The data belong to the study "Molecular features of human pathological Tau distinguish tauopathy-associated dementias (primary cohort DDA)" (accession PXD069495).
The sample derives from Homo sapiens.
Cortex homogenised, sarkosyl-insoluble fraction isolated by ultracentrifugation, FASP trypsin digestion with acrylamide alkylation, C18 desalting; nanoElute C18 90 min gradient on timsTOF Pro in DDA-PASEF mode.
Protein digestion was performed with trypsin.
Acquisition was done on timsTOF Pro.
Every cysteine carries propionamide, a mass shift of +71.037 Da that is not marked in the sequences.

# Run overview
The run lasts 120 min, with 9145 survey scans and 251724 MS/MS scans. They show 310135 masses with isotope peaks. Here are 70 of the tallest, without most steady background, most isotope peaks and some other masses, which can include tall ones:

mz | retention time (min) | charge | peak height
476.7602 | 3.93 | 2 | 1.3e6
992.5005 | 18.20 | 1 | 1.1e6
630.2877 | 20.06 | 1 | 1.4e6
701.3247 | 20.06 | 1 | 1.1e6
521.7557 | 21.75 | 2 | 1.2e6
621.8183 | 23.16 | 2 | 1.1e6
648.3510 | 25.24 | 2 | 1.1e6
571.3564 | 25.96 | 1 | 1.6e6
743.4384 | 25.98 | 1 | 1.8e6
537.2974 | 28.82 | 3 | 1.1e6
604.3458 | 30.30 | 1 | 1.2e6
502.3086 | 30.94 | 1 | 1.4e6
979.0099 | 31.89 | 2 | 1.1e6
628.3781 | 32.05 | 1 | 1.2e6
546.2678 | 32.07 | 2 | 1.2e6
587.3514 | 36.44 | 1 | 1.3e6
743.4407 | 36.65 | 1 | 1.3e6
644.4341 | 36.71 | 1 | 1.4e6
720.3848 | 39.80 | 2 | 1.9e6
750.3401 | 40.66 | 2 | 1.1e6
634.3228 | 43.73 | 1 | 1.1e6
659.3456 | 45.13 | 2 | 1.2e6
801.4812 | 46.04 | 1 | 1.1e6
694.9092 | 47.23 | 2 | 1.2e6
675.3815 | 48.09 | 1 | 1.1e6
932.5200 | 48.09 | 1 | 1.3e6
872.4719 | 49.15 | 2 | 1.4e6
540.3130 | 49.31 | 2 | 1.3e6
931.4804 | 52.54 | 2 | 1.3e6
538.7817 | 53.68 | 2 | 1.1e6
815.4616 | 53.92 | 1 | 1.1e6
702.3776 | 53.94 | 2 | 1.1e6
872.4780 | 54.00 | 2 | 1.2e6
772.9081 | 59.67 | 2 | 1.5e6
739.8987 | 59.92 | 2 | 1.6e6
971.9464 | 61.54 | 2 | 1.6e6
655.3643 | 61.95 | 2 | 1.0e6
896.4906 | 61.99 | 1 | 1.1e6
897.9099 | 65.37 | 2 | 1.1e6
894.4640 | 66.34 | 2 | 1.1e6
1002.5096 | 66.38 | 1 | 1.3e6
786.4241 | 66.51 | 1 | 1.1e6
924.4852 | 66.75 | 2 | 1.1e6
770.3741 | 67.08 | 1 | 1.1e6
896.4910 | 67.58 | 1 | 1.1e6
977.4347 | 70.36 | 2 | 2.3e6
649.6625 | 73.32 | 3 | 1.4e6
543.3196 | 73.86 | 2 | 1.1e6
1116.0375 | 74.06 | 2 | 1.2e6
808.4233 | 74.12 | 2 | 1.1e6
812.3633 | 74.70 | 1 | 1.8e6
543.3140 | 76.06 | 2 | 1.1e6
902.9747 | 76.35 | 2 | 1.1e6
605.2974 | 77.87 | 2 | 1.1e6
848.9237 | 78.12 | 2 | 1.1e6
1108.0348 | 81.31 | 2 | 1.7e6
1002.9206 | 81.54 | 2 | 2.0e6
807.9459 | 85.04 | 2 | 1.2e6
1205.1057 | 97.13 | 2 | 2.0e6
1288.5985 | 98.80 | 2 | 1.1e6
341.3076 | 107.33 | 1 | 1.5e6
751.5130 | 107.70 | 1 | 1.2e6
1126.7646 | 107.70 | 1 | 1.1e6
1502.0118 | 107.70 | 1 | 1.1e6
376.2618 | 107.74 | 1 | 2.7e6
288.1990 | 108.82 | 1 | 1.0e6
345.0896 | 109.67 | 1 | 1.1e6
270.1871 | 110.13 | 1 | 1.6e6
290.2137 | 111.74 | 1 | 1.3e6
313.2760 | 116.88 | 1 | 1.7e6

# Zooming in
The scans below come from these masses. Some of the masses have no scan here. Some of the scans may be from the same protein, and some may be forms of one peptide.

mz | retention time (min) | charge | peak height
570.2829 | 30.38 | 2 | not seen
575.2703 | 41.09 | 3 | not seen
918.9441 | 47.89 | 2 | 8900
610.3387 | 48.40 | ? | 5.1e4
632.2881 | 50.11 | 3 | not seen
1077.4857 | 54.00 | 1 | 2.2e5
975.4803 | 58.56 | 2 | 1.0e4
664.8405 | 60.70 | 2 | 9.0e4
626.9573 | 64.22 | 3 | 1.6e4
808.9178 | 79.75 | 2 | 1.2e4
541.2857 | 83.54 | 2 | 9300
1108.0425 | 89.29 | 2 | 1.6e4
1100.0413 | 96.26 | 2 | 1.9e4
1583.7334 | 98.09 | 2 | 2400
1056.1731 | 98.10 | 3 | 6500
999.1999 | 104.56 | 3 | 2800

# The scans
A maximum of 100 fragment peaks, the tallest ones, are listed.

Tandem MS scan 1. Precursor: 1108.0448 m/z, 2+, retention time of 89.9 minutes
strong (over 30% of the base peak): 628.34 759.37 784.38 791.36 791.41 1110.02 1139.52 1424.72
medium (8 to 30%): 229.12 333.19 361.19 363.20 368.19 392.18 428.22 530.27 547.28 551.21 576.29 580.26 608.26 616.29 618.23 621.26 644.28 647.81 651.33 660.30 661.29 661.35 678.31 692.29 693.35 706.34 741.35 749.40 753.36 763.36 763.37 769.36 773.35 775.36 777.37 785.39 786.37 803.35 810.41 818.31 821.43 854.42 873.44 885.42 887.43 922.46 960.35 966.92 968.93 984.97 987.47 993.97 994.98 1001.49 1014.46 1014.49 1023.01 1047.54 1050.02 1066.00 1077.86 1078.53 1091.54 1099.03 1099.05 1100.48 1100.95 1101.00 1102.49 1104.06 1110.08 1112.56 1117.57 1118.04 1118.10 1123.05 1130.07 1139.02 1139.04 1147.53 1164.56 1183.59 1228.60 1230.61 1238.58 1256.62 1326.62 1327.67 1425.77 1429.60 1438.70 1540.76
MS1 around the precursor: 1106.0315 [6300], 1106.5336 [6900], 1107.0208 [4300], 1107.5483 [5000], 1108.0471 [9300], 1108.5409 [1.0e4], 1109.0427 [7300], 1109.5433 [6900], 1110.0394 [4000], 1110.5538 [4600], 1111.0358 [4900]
Sequence: AVAGEFSEPVTLETPAFM[+15.9949]FR (confidence 0.90)
Explained peaks:
- y4, 616.29
- a8, 763.36
- y6, 784.38
- b8, 791.36
- y7, 885.42
- b10, 987.47
- y8, 1014.46
- prec-18(2+), 1099.03
- b12-18, 1183.59
- y10, 1228.60
- y11, 1327.67
- y12, 1424.72
Further peaks fit a co-eluting peptide: DLYANTVLSGGTTMYPGIADR [z=2] - b3 392.18, b6 678.31, b7 777.37, y7 791.41, b11 1091.54, y12 1238.58

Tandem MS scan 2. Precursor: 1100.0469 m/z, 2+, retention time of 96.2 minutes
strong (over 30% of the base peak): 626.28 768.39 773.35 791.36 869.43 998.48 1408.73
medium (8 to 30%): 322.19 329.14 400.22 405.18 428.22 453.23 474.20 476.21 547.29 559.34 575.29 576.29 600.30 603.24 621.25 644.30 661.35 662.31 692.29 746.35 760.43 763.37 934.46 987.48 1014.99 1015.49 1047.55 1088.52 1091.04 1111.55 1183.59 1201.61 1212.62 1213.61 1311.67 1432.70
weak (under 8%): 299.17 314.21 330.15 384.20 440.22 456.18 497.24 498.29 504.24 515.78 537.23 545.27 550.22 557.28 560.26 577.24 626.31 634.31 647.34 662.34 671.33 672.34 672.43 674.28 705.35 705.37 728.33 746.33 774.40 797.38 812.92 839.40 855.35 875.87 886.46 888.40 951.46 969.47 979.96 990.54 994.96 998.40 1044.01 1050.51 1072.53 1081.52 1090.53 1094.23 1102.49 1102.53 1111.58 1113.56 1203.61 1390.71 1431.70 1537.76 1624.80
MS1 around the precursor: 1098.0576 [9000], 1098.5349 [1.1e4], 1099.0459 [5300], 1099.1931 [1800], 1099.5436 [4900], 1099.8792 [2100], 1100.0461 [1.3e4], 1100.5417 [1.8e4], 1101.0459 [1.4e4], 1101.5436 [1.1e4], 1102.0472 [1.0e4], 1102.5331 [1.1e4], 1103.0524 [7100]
Against scan 1, the neutral mass is about 16.00 Da lighter. The peaks in common include that scan's b8 and b10. Moved by the same mass: that scan's y4 to 600.30, y6 to 768.39, y7 to 869.43, y8 to 998.48, y10 to 1212.62.
Sequence: AVAGEFSEPVTLETPAFMFR (confidence 0.99)
Explained peaks:
- b4, 299.17
- VTL internal, 314.21
- y2, 322.19
- AGEF internal, 405.18
- b5, 428.22
- y3, 453.23
- a6, 547.29
- b6-18, 557.28
- b6, 575.29
- y4, 600.30
- b7-18, 644.30
- y11-18(2+), 647.34
- b7, 662.31
- y5, 671.33
- a8, 763.37
- y6, 768.39
- b8-18, 773.35
- b8, 791.36
- y14(2+), 812.92
- y7, 869.43
- y15(2+), 886.46
- b9, 888.40
- b10-18, 969.47
- b10, 987.48
- y8, 998.48
- y18(2+), 1014.99
- b11, 1088.52
- prec-18(2+), 1091.04
- y9, 1111.55
- b12-18, 1183.59
- b12, 1201.61
- y10, 1212.62
- y10 iso1, 1213.61
- y11, 1311.67
- y12-18, 1390.71
- y12, 1408.73
- b14, 1431.70
- y13, 1537.76
- y14, 1624.80

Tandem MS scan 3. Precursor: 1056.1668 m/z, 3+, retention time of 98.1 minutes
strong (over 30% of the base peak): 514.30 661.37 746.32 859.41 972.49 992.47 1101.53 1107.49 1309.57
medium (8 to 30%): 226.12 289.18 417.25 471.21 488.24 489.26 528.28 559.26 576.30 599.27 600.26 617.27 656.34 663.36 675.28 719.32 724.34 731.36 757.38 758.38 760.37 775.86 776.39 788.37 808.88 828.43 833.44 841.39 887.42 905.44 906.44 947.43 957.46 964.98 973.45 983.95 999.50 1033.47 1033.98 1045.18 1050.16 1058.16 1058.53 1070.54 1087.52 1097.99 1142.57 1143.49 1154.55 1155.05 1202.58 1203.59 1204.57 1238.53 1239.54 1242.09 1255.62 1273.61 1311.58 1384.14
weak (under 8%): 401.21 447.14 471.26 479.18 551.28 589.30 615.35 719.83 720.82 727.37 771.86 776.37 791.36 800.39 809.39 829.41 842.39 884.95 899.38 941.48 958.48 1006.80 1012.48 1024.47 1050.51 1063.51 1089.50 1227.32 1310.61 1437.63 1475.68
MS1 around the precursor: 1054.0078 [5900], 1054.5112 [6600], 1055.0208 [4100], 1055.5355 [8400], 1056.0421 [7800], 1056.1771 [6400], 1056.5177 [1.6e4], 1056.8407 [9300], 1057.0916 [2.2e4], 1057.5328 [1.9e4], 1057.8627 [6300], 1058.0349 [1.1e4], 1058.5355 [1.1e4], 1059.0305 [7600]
Sequence: ALESSEELLETANQTLQAMDSEDFPQAAK (confidence 0.99)
Explained peaks:
- y3, 289.18
- b4, 401.21
- y4, 417.25
- b5, 488.24
- y5, 514.30
- b6-18, 599.27
- b6, 617.27
- y6, 661.37
- y13(2+), 719.32
- b7, 746.32
- y7-18, 758.38
- y14(2+), 775.86
- y7, 776.39
- b8-18, 841.39
- b8, 859.41
- y8-18, 887.42
- y8, 905.44
- y17(2+), 947.43
- b9, 972.49
- y9, 992.47
- y19-18(2+), 1024.47
- y19(2+), 1033.47
- prec-18(3+), 1050.16
- y10-18, 1089.50
- y20(2+), 1097.99
- b10, 1101.53
- y10, 1107.49
- y21(2+), 1154.55
- y21(2+) iso1, 1155.05
- b11, 1202.58
- b11 iso1, 1203.59
- y11, 1238.53
- y11 iso1, 1239.54
- b12-18, 1255.62
- b12, 1273.61
- y12, 1309.57
- y13, 1437.63

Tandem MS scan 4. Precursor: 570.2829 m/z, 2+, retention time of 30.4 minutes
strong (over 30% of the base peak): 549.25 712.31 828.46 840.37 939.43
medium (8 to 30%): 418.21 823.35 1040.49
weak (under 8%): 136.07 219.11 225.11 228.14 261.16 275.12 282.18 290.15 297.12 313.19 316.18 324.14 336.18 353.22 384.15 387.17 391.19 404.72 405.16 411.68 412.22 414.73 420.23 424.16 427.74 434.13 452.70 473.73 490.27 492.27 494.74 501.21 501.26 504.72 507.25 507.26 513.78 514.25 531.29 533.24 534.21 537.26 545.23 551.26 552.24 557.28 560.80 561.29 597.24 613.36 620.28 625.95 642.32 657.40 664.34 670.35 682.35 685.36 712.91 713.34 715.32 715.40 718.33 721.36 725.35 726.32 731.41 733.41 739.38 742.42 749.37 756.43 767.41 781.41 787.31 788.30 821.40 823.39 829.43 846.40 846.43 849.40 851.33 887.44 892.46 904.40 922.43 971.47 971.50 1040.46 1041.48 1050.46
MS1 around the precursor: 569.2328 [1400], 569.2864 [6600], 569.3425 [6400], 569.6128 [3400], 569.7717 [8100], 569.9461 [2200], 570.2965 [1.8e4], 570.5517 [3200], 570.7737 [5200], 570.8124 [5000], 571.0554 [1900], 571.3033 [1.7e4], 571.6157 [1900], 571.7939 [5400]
Sequence: VTVQYMQDR (confidence 0.99)
Explained peaks:
- imm Y, 136.07
- VQ internal, 228.14
- y4(2+), 275.12
- b3-18, 282.18
- y2, 290.15
- y6-18(2+), 411.68
- y3, 418.21
- y4, 549.25
- y5, 712.31
- y6-17, 823.35
- y6, 840.37
- y7-17, 922.43
- y7, 939.43
- y8, 1040.49

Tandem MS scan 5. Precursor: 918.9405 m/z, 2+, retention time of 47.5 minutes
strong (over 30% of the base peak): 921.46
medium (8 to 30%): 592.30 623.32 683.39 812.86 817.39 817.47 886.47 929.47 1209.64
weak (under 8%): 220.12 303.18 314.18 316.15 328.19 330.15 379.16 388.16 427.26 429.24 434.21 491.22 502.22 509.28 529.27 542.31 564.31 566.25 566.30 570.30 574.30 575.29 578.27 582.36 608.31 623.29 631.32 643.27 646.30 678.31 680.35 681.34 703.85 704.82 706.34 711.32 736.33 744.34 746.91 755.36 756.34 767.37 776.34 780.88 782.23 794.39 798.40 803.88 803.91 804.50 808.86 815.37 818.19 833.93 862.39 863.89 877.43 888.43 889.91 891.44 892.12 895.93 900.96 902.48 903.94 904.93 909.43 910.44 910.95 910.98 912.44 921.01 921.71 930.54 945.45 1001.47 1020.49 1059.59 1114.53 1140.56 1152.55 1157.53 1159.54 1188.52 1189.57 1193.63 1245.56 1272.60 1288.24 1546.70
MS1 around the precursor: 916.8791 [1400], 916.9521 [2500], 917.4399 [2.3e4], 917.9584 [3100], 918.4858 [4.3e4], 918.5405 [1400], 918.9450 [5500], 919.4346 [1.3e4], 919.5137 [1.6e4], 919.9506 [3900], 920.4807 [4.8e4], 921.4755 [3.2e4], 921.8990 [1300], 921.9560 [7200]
Sequence: IVDTYGGWGAHGGGAFSGK (confidence 0.99)
Explained peaks:
- b3, 328.19
- TYGG internal, 379.16
- b4, 429.24
- y5, 509.28
- a5, 564.31
- y6, 566.30
- b5, 592.30
- y14(2+), 623.29
- y7, 623.32
- b6-18, 631.32
- y15(2+), 704.82
- b7, 706.34
- y16(2+), 755.36
- y17(2+), 812.86
- y9, 817.39
- y18(2+), 862.39
- y10, 888.43
- prec-17(2+), 910.44
- y11, 945.45
- b10, 1020.49
- y12-17, 1114.53
- b11, 1157.53
- y14, 1245.56
- b16, 1546.70

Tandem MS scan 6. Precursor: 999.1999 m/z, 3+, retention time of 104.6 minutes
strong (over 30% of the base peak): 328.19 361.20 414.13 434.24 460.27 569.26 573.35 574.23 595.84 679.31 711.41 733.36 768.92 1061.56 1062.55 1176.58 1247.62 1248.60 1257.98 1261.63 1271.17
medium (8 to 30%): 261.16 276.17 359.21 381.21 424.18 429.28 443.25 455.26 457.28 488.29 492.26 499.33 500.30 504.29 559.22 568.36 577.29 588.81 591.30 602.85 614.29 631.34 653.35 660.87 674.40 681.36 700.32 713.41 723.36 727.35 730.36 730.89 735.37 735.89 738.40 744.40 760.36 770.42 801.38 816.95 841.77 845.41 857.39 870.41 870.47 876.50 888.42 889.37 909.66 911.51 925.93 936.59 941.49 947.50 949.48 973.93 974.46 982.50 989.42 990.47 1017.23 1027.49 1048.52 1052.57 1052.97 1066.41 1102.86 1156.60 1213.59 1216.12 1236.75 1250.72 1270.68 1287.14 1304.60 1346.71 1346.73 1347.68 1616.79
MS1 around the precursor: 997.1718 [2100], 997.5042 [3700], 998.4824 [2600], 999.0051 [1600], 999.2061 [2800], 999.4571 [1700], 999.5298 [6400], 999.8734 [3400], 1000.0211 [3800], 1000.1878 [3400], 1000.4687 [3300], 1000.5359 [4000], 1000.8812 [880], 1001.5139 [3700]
Sequence: FLPVPSAPVIDLAESLVADNCVTLVWR (confidence 0.90)
Explained peaks:
- b2, 261.16
- y2, 361.20
- b4, 457.28
- y3, 460.27
- y4, 573.35
- y5, 674.40
- y7, 947.50
- y8, 1061.56
- y8 iso1, 1062.55
- y9, 1176.58
- y10, 1247.62
- y23-17(2+), 1261.63
- y11, 1346.71

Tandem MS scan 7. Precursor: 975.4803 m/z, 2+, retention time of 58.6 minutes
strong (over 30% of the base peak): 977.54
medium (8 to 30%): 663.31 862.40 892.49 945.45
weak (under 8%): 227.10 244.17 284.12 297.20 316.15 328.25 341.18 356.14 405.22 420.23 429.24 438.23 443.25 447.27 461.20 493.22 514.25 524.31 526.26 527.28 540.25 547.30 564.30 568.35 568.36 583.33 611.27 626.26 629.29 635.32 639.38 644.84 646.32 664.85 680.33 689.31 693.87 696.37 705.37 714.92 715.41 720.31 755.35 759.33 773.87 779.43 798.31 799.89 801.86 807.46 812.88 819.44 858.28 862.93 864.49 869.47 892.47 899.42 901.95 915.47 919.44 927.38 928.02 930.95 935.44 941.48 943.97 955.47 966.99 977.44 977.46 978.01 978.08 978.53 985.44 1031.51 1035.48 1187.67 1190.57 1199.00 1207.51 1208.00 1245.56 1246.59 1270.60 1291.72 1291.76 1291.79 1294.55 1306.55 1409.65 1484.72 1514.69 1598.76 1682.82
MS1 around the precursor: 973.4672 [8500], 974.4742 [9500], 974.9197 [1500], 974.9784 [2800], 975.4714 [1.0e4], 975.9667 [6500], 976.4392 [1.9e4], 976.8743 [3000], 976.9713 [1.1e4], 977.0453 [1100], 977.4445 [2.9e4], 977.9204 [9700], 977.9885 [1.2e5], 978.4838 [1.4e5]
Compared with scan 5, the neutral mass is about 113.08 Da heavier. The peaks in common include that scan's y11, y14, y16(2+), y17(2+) and y18(2+). Moved by the same mass: scan 5's b5 to 705.37 (b6 here), b11 to 1270.60 (b12 here).
Sequence: IIVDTYGGWGAHGGGAFSGK (confidence 0.90)
Explained peaks:
- y4-18, 420.23
- y4, 438.23
- b5-18, 524.31
- y8-17, 663.31
- y8, 680.33
- b6, 705.37
- y16(2+), 755.35
- y17(2+), 812.88
- y18(2+), 862.40
- y11, 945.45
- y14, 1245.56
- b12, 1270.60

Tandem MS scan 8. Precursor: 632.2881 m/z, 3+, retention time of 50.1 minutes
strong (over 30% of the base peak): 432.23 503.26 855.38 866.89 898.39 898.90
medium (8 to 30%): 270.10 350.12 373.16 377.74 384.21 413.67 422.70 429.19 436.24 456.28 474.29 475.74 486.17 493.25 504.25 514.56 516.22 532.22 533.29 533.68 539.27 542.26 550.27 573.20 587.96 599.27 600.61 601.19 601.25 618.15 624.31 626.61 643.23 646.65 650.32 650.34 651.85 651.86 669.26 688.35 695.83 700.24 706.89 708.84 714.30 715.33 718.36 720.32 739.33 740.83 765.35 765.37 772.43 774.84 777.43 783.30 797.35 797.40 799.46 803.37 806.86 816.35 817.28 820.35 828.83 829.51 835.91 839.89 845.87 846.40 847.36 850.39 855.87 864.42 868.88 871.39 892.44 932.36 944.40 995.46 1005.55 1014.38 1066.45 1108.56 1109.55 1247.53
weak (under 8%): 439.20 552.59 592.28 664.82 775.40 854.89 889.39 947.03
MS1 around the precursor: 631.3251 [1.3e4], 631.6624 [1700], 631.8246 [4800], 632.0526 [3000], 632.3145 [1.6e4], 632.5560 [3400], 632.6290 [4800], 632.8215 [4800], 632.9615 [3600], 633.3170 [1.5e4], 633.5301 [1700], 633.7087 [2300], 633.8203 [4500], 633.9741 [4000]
Sequence: VSDNM[+15.9949]SHLMVDFAQER (confidence 0.98)
Explained peaks:
- y3, 432.23
- NM[+15.9949]SH internal, 486.17
- y4, 503.26
- b9(2+), 516.22
- y15(3+), 599.27
- prec-17(3+), 626.61
- y5, 650.32
- y6, 765.35
- y13(2+), 797.35
- y14-18(2+), 845.87
- y7-18, 846.40
- y14(2+), 854.89
- y7, 864.42
- y15-18(2+), 889.39
- y15(2+), 898.39
- y8, 995.46
- y9, 1108.56

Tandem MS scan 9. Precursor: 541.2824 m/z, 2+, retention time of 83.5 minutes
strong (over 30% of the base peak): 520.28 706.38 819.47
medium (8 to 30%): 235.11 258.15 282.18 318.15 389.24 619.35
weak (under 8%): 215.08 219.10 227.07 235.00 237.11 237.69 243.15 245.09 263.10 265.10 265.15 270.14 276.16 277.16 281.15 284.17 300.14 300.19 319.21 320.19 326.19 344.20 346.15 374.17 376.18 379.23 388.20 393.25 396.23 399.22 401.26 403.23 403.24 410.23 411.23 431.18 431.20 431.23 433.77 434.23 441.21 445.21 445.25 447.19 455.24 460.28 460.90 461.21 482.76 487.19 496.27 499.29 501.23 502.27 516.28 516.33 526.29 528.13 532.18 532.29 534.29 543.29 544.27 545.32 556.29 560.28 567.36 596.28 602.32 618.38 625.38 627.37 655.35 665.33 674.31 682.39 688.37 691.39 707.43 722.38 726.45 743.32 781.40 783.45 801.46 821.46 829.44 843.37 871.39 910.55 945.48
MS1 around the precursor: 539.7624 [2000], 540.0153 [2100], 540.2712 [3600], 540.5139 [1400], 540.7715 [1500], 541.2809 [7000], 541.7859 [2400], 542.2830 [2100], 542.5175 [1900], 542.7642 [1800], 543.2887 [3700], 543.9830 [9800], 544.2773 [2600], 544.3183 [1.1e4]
Sequence: DFLSVMLEK (confidence 0.99)
Explained peaks:
- a2, 235.11
- b2-18, 245.09
- y2-18, 258.15
- b2, 263.10
- y2, 276.16
- SVM-18 internal, 300.14
- SVM internal, 318.15
- VML internal, 344.20
- MLE internal, 374.17
- b3, 376.18
- y3, 389.24
- y7(2+), 410.23
- LSVM internal, 431.23
- b4-18, 445.21
- y4-18, 502.27
- y4, 520.28
- y5-17, 602.32
- y5, 619.35
- y6-18, 688.37
- y6, 706.38
- y7-18, 801.46
- y7, 819.47

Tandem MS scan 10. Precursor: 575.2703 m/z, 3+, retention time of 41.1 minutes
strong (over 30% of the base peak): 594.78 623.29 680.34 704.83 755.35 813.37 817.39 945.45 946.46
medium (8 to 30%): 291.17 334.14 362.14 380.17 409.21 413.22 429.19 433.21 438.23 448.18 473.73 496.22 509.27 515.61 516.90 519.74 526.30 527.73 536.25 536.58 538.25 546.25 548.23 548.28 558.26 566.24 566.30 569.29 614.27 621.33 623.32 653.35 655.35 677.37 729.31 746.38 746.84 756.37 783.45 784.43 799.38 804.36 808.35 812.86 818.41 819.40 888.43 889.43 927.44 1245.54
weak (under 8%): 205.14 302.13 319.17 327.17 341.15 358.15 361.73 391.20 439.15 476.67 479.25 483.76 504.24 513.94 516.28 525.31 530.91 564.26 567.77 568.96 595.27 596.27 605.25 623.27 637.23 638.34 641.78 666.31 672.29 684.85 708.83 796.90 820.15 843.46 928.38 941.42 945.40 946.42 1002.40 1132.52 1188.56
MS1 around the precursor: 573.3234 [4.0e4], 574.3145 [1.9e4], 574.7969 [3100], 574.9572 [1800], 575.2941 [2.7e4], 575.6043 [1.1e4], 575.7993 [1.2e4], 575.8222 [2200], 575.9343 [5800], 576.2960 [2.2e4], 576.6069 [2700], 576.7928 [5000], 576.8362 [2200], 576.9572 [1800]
Against scan 5, the neutral mass is about 113.08 Da lighter. Recurring here: scan 5's y7, y9, y10, y11, y14(2+), y15(2+), y16(2+) and y17(2+).
Sequence: VDTYGGWGAHGGGAFSGK (confidence 0.99)
Explained peaks:
- y3, 291.17
- y9(2+), 409.21
- y4, 438.23
- y5, 509.27
- y6-18, 548.28
- y6, 566.30
- y13(2+), 594.78
- y14(2+), 623.29
- y7, 623.32
- y8, 680.34
- y15(2+), 704.83
- y16-17(2+), 746.84
- y16(2+), 755.35
- y9-18, 799.38
- y17(2+), 812.86
- y9, 817.39
- y10, 888.43
- y10 iso1, 889.43
- y11-18, 927.44
- y11, 945.45
- y11 iso1, 946.46
- y13, 1188.56

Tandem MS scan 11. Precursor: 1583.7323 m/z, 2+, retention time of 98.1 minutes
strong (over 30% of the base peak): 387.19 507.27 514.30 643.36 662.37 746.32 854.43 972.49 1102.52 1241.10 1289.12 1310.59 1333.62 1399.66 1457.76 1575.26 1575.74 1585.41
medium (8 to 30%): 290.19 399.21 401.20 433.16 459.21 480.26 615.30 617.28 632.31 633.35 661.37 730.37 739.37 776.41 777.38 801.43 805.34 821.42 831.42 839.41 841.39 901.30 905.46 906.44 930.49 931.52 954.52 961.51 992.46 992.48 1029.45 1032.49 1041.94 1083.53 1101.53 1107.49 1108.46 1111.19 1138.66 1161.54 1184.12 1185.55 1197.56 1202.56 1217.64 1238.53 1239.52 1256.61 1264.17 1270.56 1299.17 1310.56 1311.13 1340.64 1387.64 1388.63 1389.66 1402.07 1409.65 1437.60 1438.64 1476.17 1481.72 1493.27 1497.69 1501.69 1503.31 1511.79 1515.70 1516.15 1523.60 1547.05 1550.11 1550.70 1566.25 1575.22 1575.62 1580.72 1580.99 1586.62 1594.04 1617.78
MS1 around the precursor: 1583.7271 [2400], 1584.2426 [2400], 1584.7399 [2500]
Same neutral mass as scan 3, at another charge and at about the same time. Shared peaks include scan 3's b10, b11, y5, y6, y9, y10, y11 and y13.
Sequence: ALESSEELLETANQTLQAMDSEDFPQAAK (confidence 0.99)
Explained peaks:
- b4, 401.20
- ESSE internal, 433.16
- SEEL internal, 459.21
- y5, 514.30
- b6, 617.28
- y6, 661.37
- b7, 746.32
- b8-18, 841.39
- b9, 972.49
- y9, 992.46
- b10-18, 1083.53
- b10, 1101.53
- y10, 1107.49
- b11, 1202.56
- y11, 1238.53
- b13, 1387.64
- y13, 1437.60
- b14-18, 1497.69
- b14, 1515.70
- y14, 1550.70
- prec-17(2+), 1575.22

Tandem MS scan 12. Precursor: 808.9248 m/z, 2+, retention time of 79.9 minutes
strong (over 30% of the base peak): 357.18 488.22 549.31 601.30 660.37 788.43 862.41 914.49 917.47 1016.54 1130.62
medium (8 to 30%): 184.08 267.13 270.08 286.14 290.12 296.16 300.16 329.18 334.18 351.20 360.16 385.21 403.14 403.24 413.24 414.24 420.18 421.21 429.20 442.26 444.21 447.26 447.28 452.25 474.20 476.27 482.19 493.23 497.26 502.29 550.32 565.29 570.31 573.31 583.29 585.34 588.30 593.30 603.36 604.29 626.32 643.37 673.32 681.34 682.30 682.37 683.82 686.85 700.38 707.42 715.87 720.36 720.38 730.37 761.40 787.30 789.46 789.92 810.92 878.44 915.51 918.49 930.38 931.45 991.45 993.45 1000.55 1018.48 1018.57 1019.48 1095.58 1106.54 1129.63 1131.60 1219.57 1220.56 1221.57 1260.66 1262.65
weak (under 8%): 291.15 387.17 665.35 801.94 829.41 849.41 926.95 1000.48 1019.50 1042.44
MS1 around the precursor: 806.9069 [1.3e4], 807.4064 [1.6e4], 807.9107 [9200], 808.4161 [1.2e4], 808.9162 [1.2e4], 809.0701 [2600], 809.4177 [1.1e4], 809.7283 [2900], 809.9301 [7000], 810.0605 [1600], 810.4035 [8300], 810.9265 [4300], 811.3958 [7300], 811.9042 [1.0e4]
Sequence: DLGAMIVEQGTVLDR (confidence 0.99)
Explained peaks:
- b3, 286.14
- a4, 329.18
- b4, 357.18
- b5, 488.22
- a6, 573.31
- b6-18, 583.29
- y5-18, 585.34
- b6, 601.30
- y6, 660.37
- y7, 788.43
- b8, 829.41
- y8, 917.47
- y9, 1016.54
- y10, 1129.63
- y11, 1260.66

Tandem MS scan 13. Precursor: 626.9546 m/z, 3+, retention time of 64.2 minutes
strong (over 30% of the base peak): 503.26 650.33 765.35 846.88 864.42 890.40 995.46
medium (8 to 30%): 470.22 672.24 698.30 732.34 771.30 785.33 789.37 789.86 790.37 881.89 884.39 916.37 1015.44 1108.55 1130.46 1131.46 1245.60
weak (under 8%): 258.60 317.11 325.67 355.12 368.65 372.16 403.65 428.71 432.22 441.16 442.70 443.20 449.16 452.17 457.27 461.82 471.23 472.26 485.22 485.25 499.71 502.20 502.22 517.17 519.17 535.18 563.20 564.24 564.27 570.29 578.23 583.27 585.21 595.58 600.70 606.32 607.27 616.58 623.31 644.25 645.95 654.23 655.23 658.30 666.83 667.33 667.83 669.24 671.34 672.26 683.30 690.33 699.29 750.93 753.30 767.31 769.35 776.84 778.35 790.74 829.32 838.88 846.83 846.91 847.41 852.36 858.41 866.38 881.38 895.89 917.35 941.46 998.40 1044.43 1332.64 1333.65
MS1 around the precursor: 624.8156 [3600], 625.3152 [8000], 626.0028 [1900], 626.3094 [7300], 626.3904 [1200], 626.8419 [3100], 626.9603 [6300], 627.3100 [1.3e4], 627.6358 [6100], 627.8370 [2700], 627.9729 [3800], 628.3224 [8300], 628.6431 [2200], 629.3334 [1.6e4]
Relative to scan 8, the neutral mass is about 16.00 Da lighter. Recurring here: that scan's y3, y4, y5, y6, y7, y8 and y9. Moved by the same mass, divided by the ion's charge: scan 8's y13(2+) to 789.37, y14(2+) to 846.88, y15(2+) to 890.40.
Sequence: VSDNMSHLMVDFAQER (confidence 0.99)
Explained peaks:
- SDN internal, 317.11
- y5(2+), 325.67
- y3, 432.22
- b8(2+), 442.70
- y4-18, 485.25
- b9-17(2+), 499.71
- y4, 503.26
- y10(2+), 623.31
- y5, 650.33
- y11(2+), 666.83
- y11(2+) iso1, 667.33
- y11(2+) iso2, 667.83
- y12(2+), 732.34
- b7-18, 753.30
- y6, 765.35
- b7, 771.30
- y13(2+), 789.37
- y13(2+) iso1, 789.86
- y13(2+) iso2, 790.37
- y14(2+), 846.88
- y7-17, 847.41
- y7, 864.42
- b8-18, 866.38
- y15-18(2+), 881.38
- y15-17(2+), 881.89
- b8, 884.39
- y15(2+), 890.40
- y8, 995.46
- b9-17, 998.40
- b9, 1015.44
- y9, 1108.55
- y10, 1245.60
- y11, 1332.64
- y11 iso1, 1333.65

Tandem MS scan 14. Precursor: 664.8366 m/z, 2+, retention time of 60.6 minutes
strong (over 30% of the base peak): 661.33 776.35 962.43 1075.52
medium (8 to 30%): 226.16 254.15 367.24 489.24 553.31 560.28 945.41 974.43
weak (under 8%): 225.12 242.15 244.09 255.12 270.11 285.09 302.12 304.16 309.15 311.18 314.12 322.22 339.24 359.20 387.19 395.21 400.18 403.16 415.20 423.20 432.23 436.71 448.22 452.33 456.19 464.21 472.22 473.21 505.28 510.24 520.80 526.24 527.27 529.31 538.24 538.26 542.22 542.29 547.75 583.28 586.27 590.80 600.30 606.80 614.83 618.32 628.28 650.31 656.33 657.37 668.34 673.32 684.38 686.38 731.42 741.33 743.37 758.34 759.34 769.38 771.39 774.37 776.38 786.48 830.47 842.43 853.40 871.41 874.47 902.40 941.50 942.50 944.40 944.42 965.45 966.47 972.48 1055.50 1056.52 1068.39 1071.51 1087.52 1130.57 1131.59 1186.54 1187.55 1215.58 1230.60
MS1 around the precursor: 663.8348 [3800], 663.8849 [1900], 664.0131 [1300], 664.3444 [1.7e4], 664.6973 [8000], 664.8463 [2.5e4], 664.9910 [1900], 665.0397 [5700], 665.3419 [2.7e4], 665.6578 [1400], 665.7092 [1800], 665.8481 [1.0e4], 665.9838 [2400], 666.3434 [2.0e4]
Sequence: no reliable match

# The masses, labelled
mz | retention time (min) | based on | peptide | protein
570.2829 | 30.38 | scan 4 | VTVQYMQDR | MAT2A
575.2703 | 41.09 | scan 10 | VDTYGGWGAHGGGAFSGK | MAT2A (or a close relative)
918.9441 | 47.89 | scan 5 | IVDTYGGWGAHGGGAFSGK | MAT2A (or a close relative)
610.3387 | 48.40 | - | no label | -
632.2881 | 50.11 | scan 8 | VSDNM[+15.9949]SHLMVDFAQER | FSD1
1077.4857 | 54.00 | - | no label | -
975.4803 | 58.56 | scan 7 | IIVDTYGGWGAHGGGAFSGK | MAT2A (or a close relative)
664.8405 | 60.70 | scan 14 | no label | -
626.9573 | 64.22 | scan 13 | VSDNMSHLMVDFAQER | FSD1
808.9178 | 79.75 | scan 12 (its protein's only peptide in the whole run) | DLGAMIVEQGTVLDR | STX16 (rests on one peptide)
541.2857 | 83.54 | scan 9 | DFLSVMLEK | GSTK1
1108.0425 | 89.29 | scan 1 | AVAGEFSEPVTLETPAFM[+15.9949]FR | FSD1
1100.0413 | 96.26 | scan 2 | AVAGEFSEPVTLETPAFMFR | FSD1
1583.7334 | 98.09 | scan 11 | ALESSEELLETANQTLQAMDSEDFPQAAK | FSD1
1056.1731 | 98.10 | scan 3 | ALESSEELLETANQTLQAMDSEDFPQAAK | FSD1
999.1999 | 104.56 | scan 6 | FLPVPSAPVIDLAESLVADNCVTLVWR | FSD1

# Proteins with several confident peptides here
- Scans 1, 2, 3, 6, 8, 11 and 13: 4 peptides of Fibronectin type III and SPRY domain-containing protein 1 (FSD1, Q9BTV5). These scans cover residues 90-118, 138-153, 161-187 and 252-271 of its 496 residues.
- Scans 4, 5, 7 and 10: 4 peptides of S-adenosylmethionine synthase isoform type-2 (MAT2A, P31153). These scans cover residues 184-192 and 266-285 of its 395 residues. 3 of the peptides could also come from a close relative.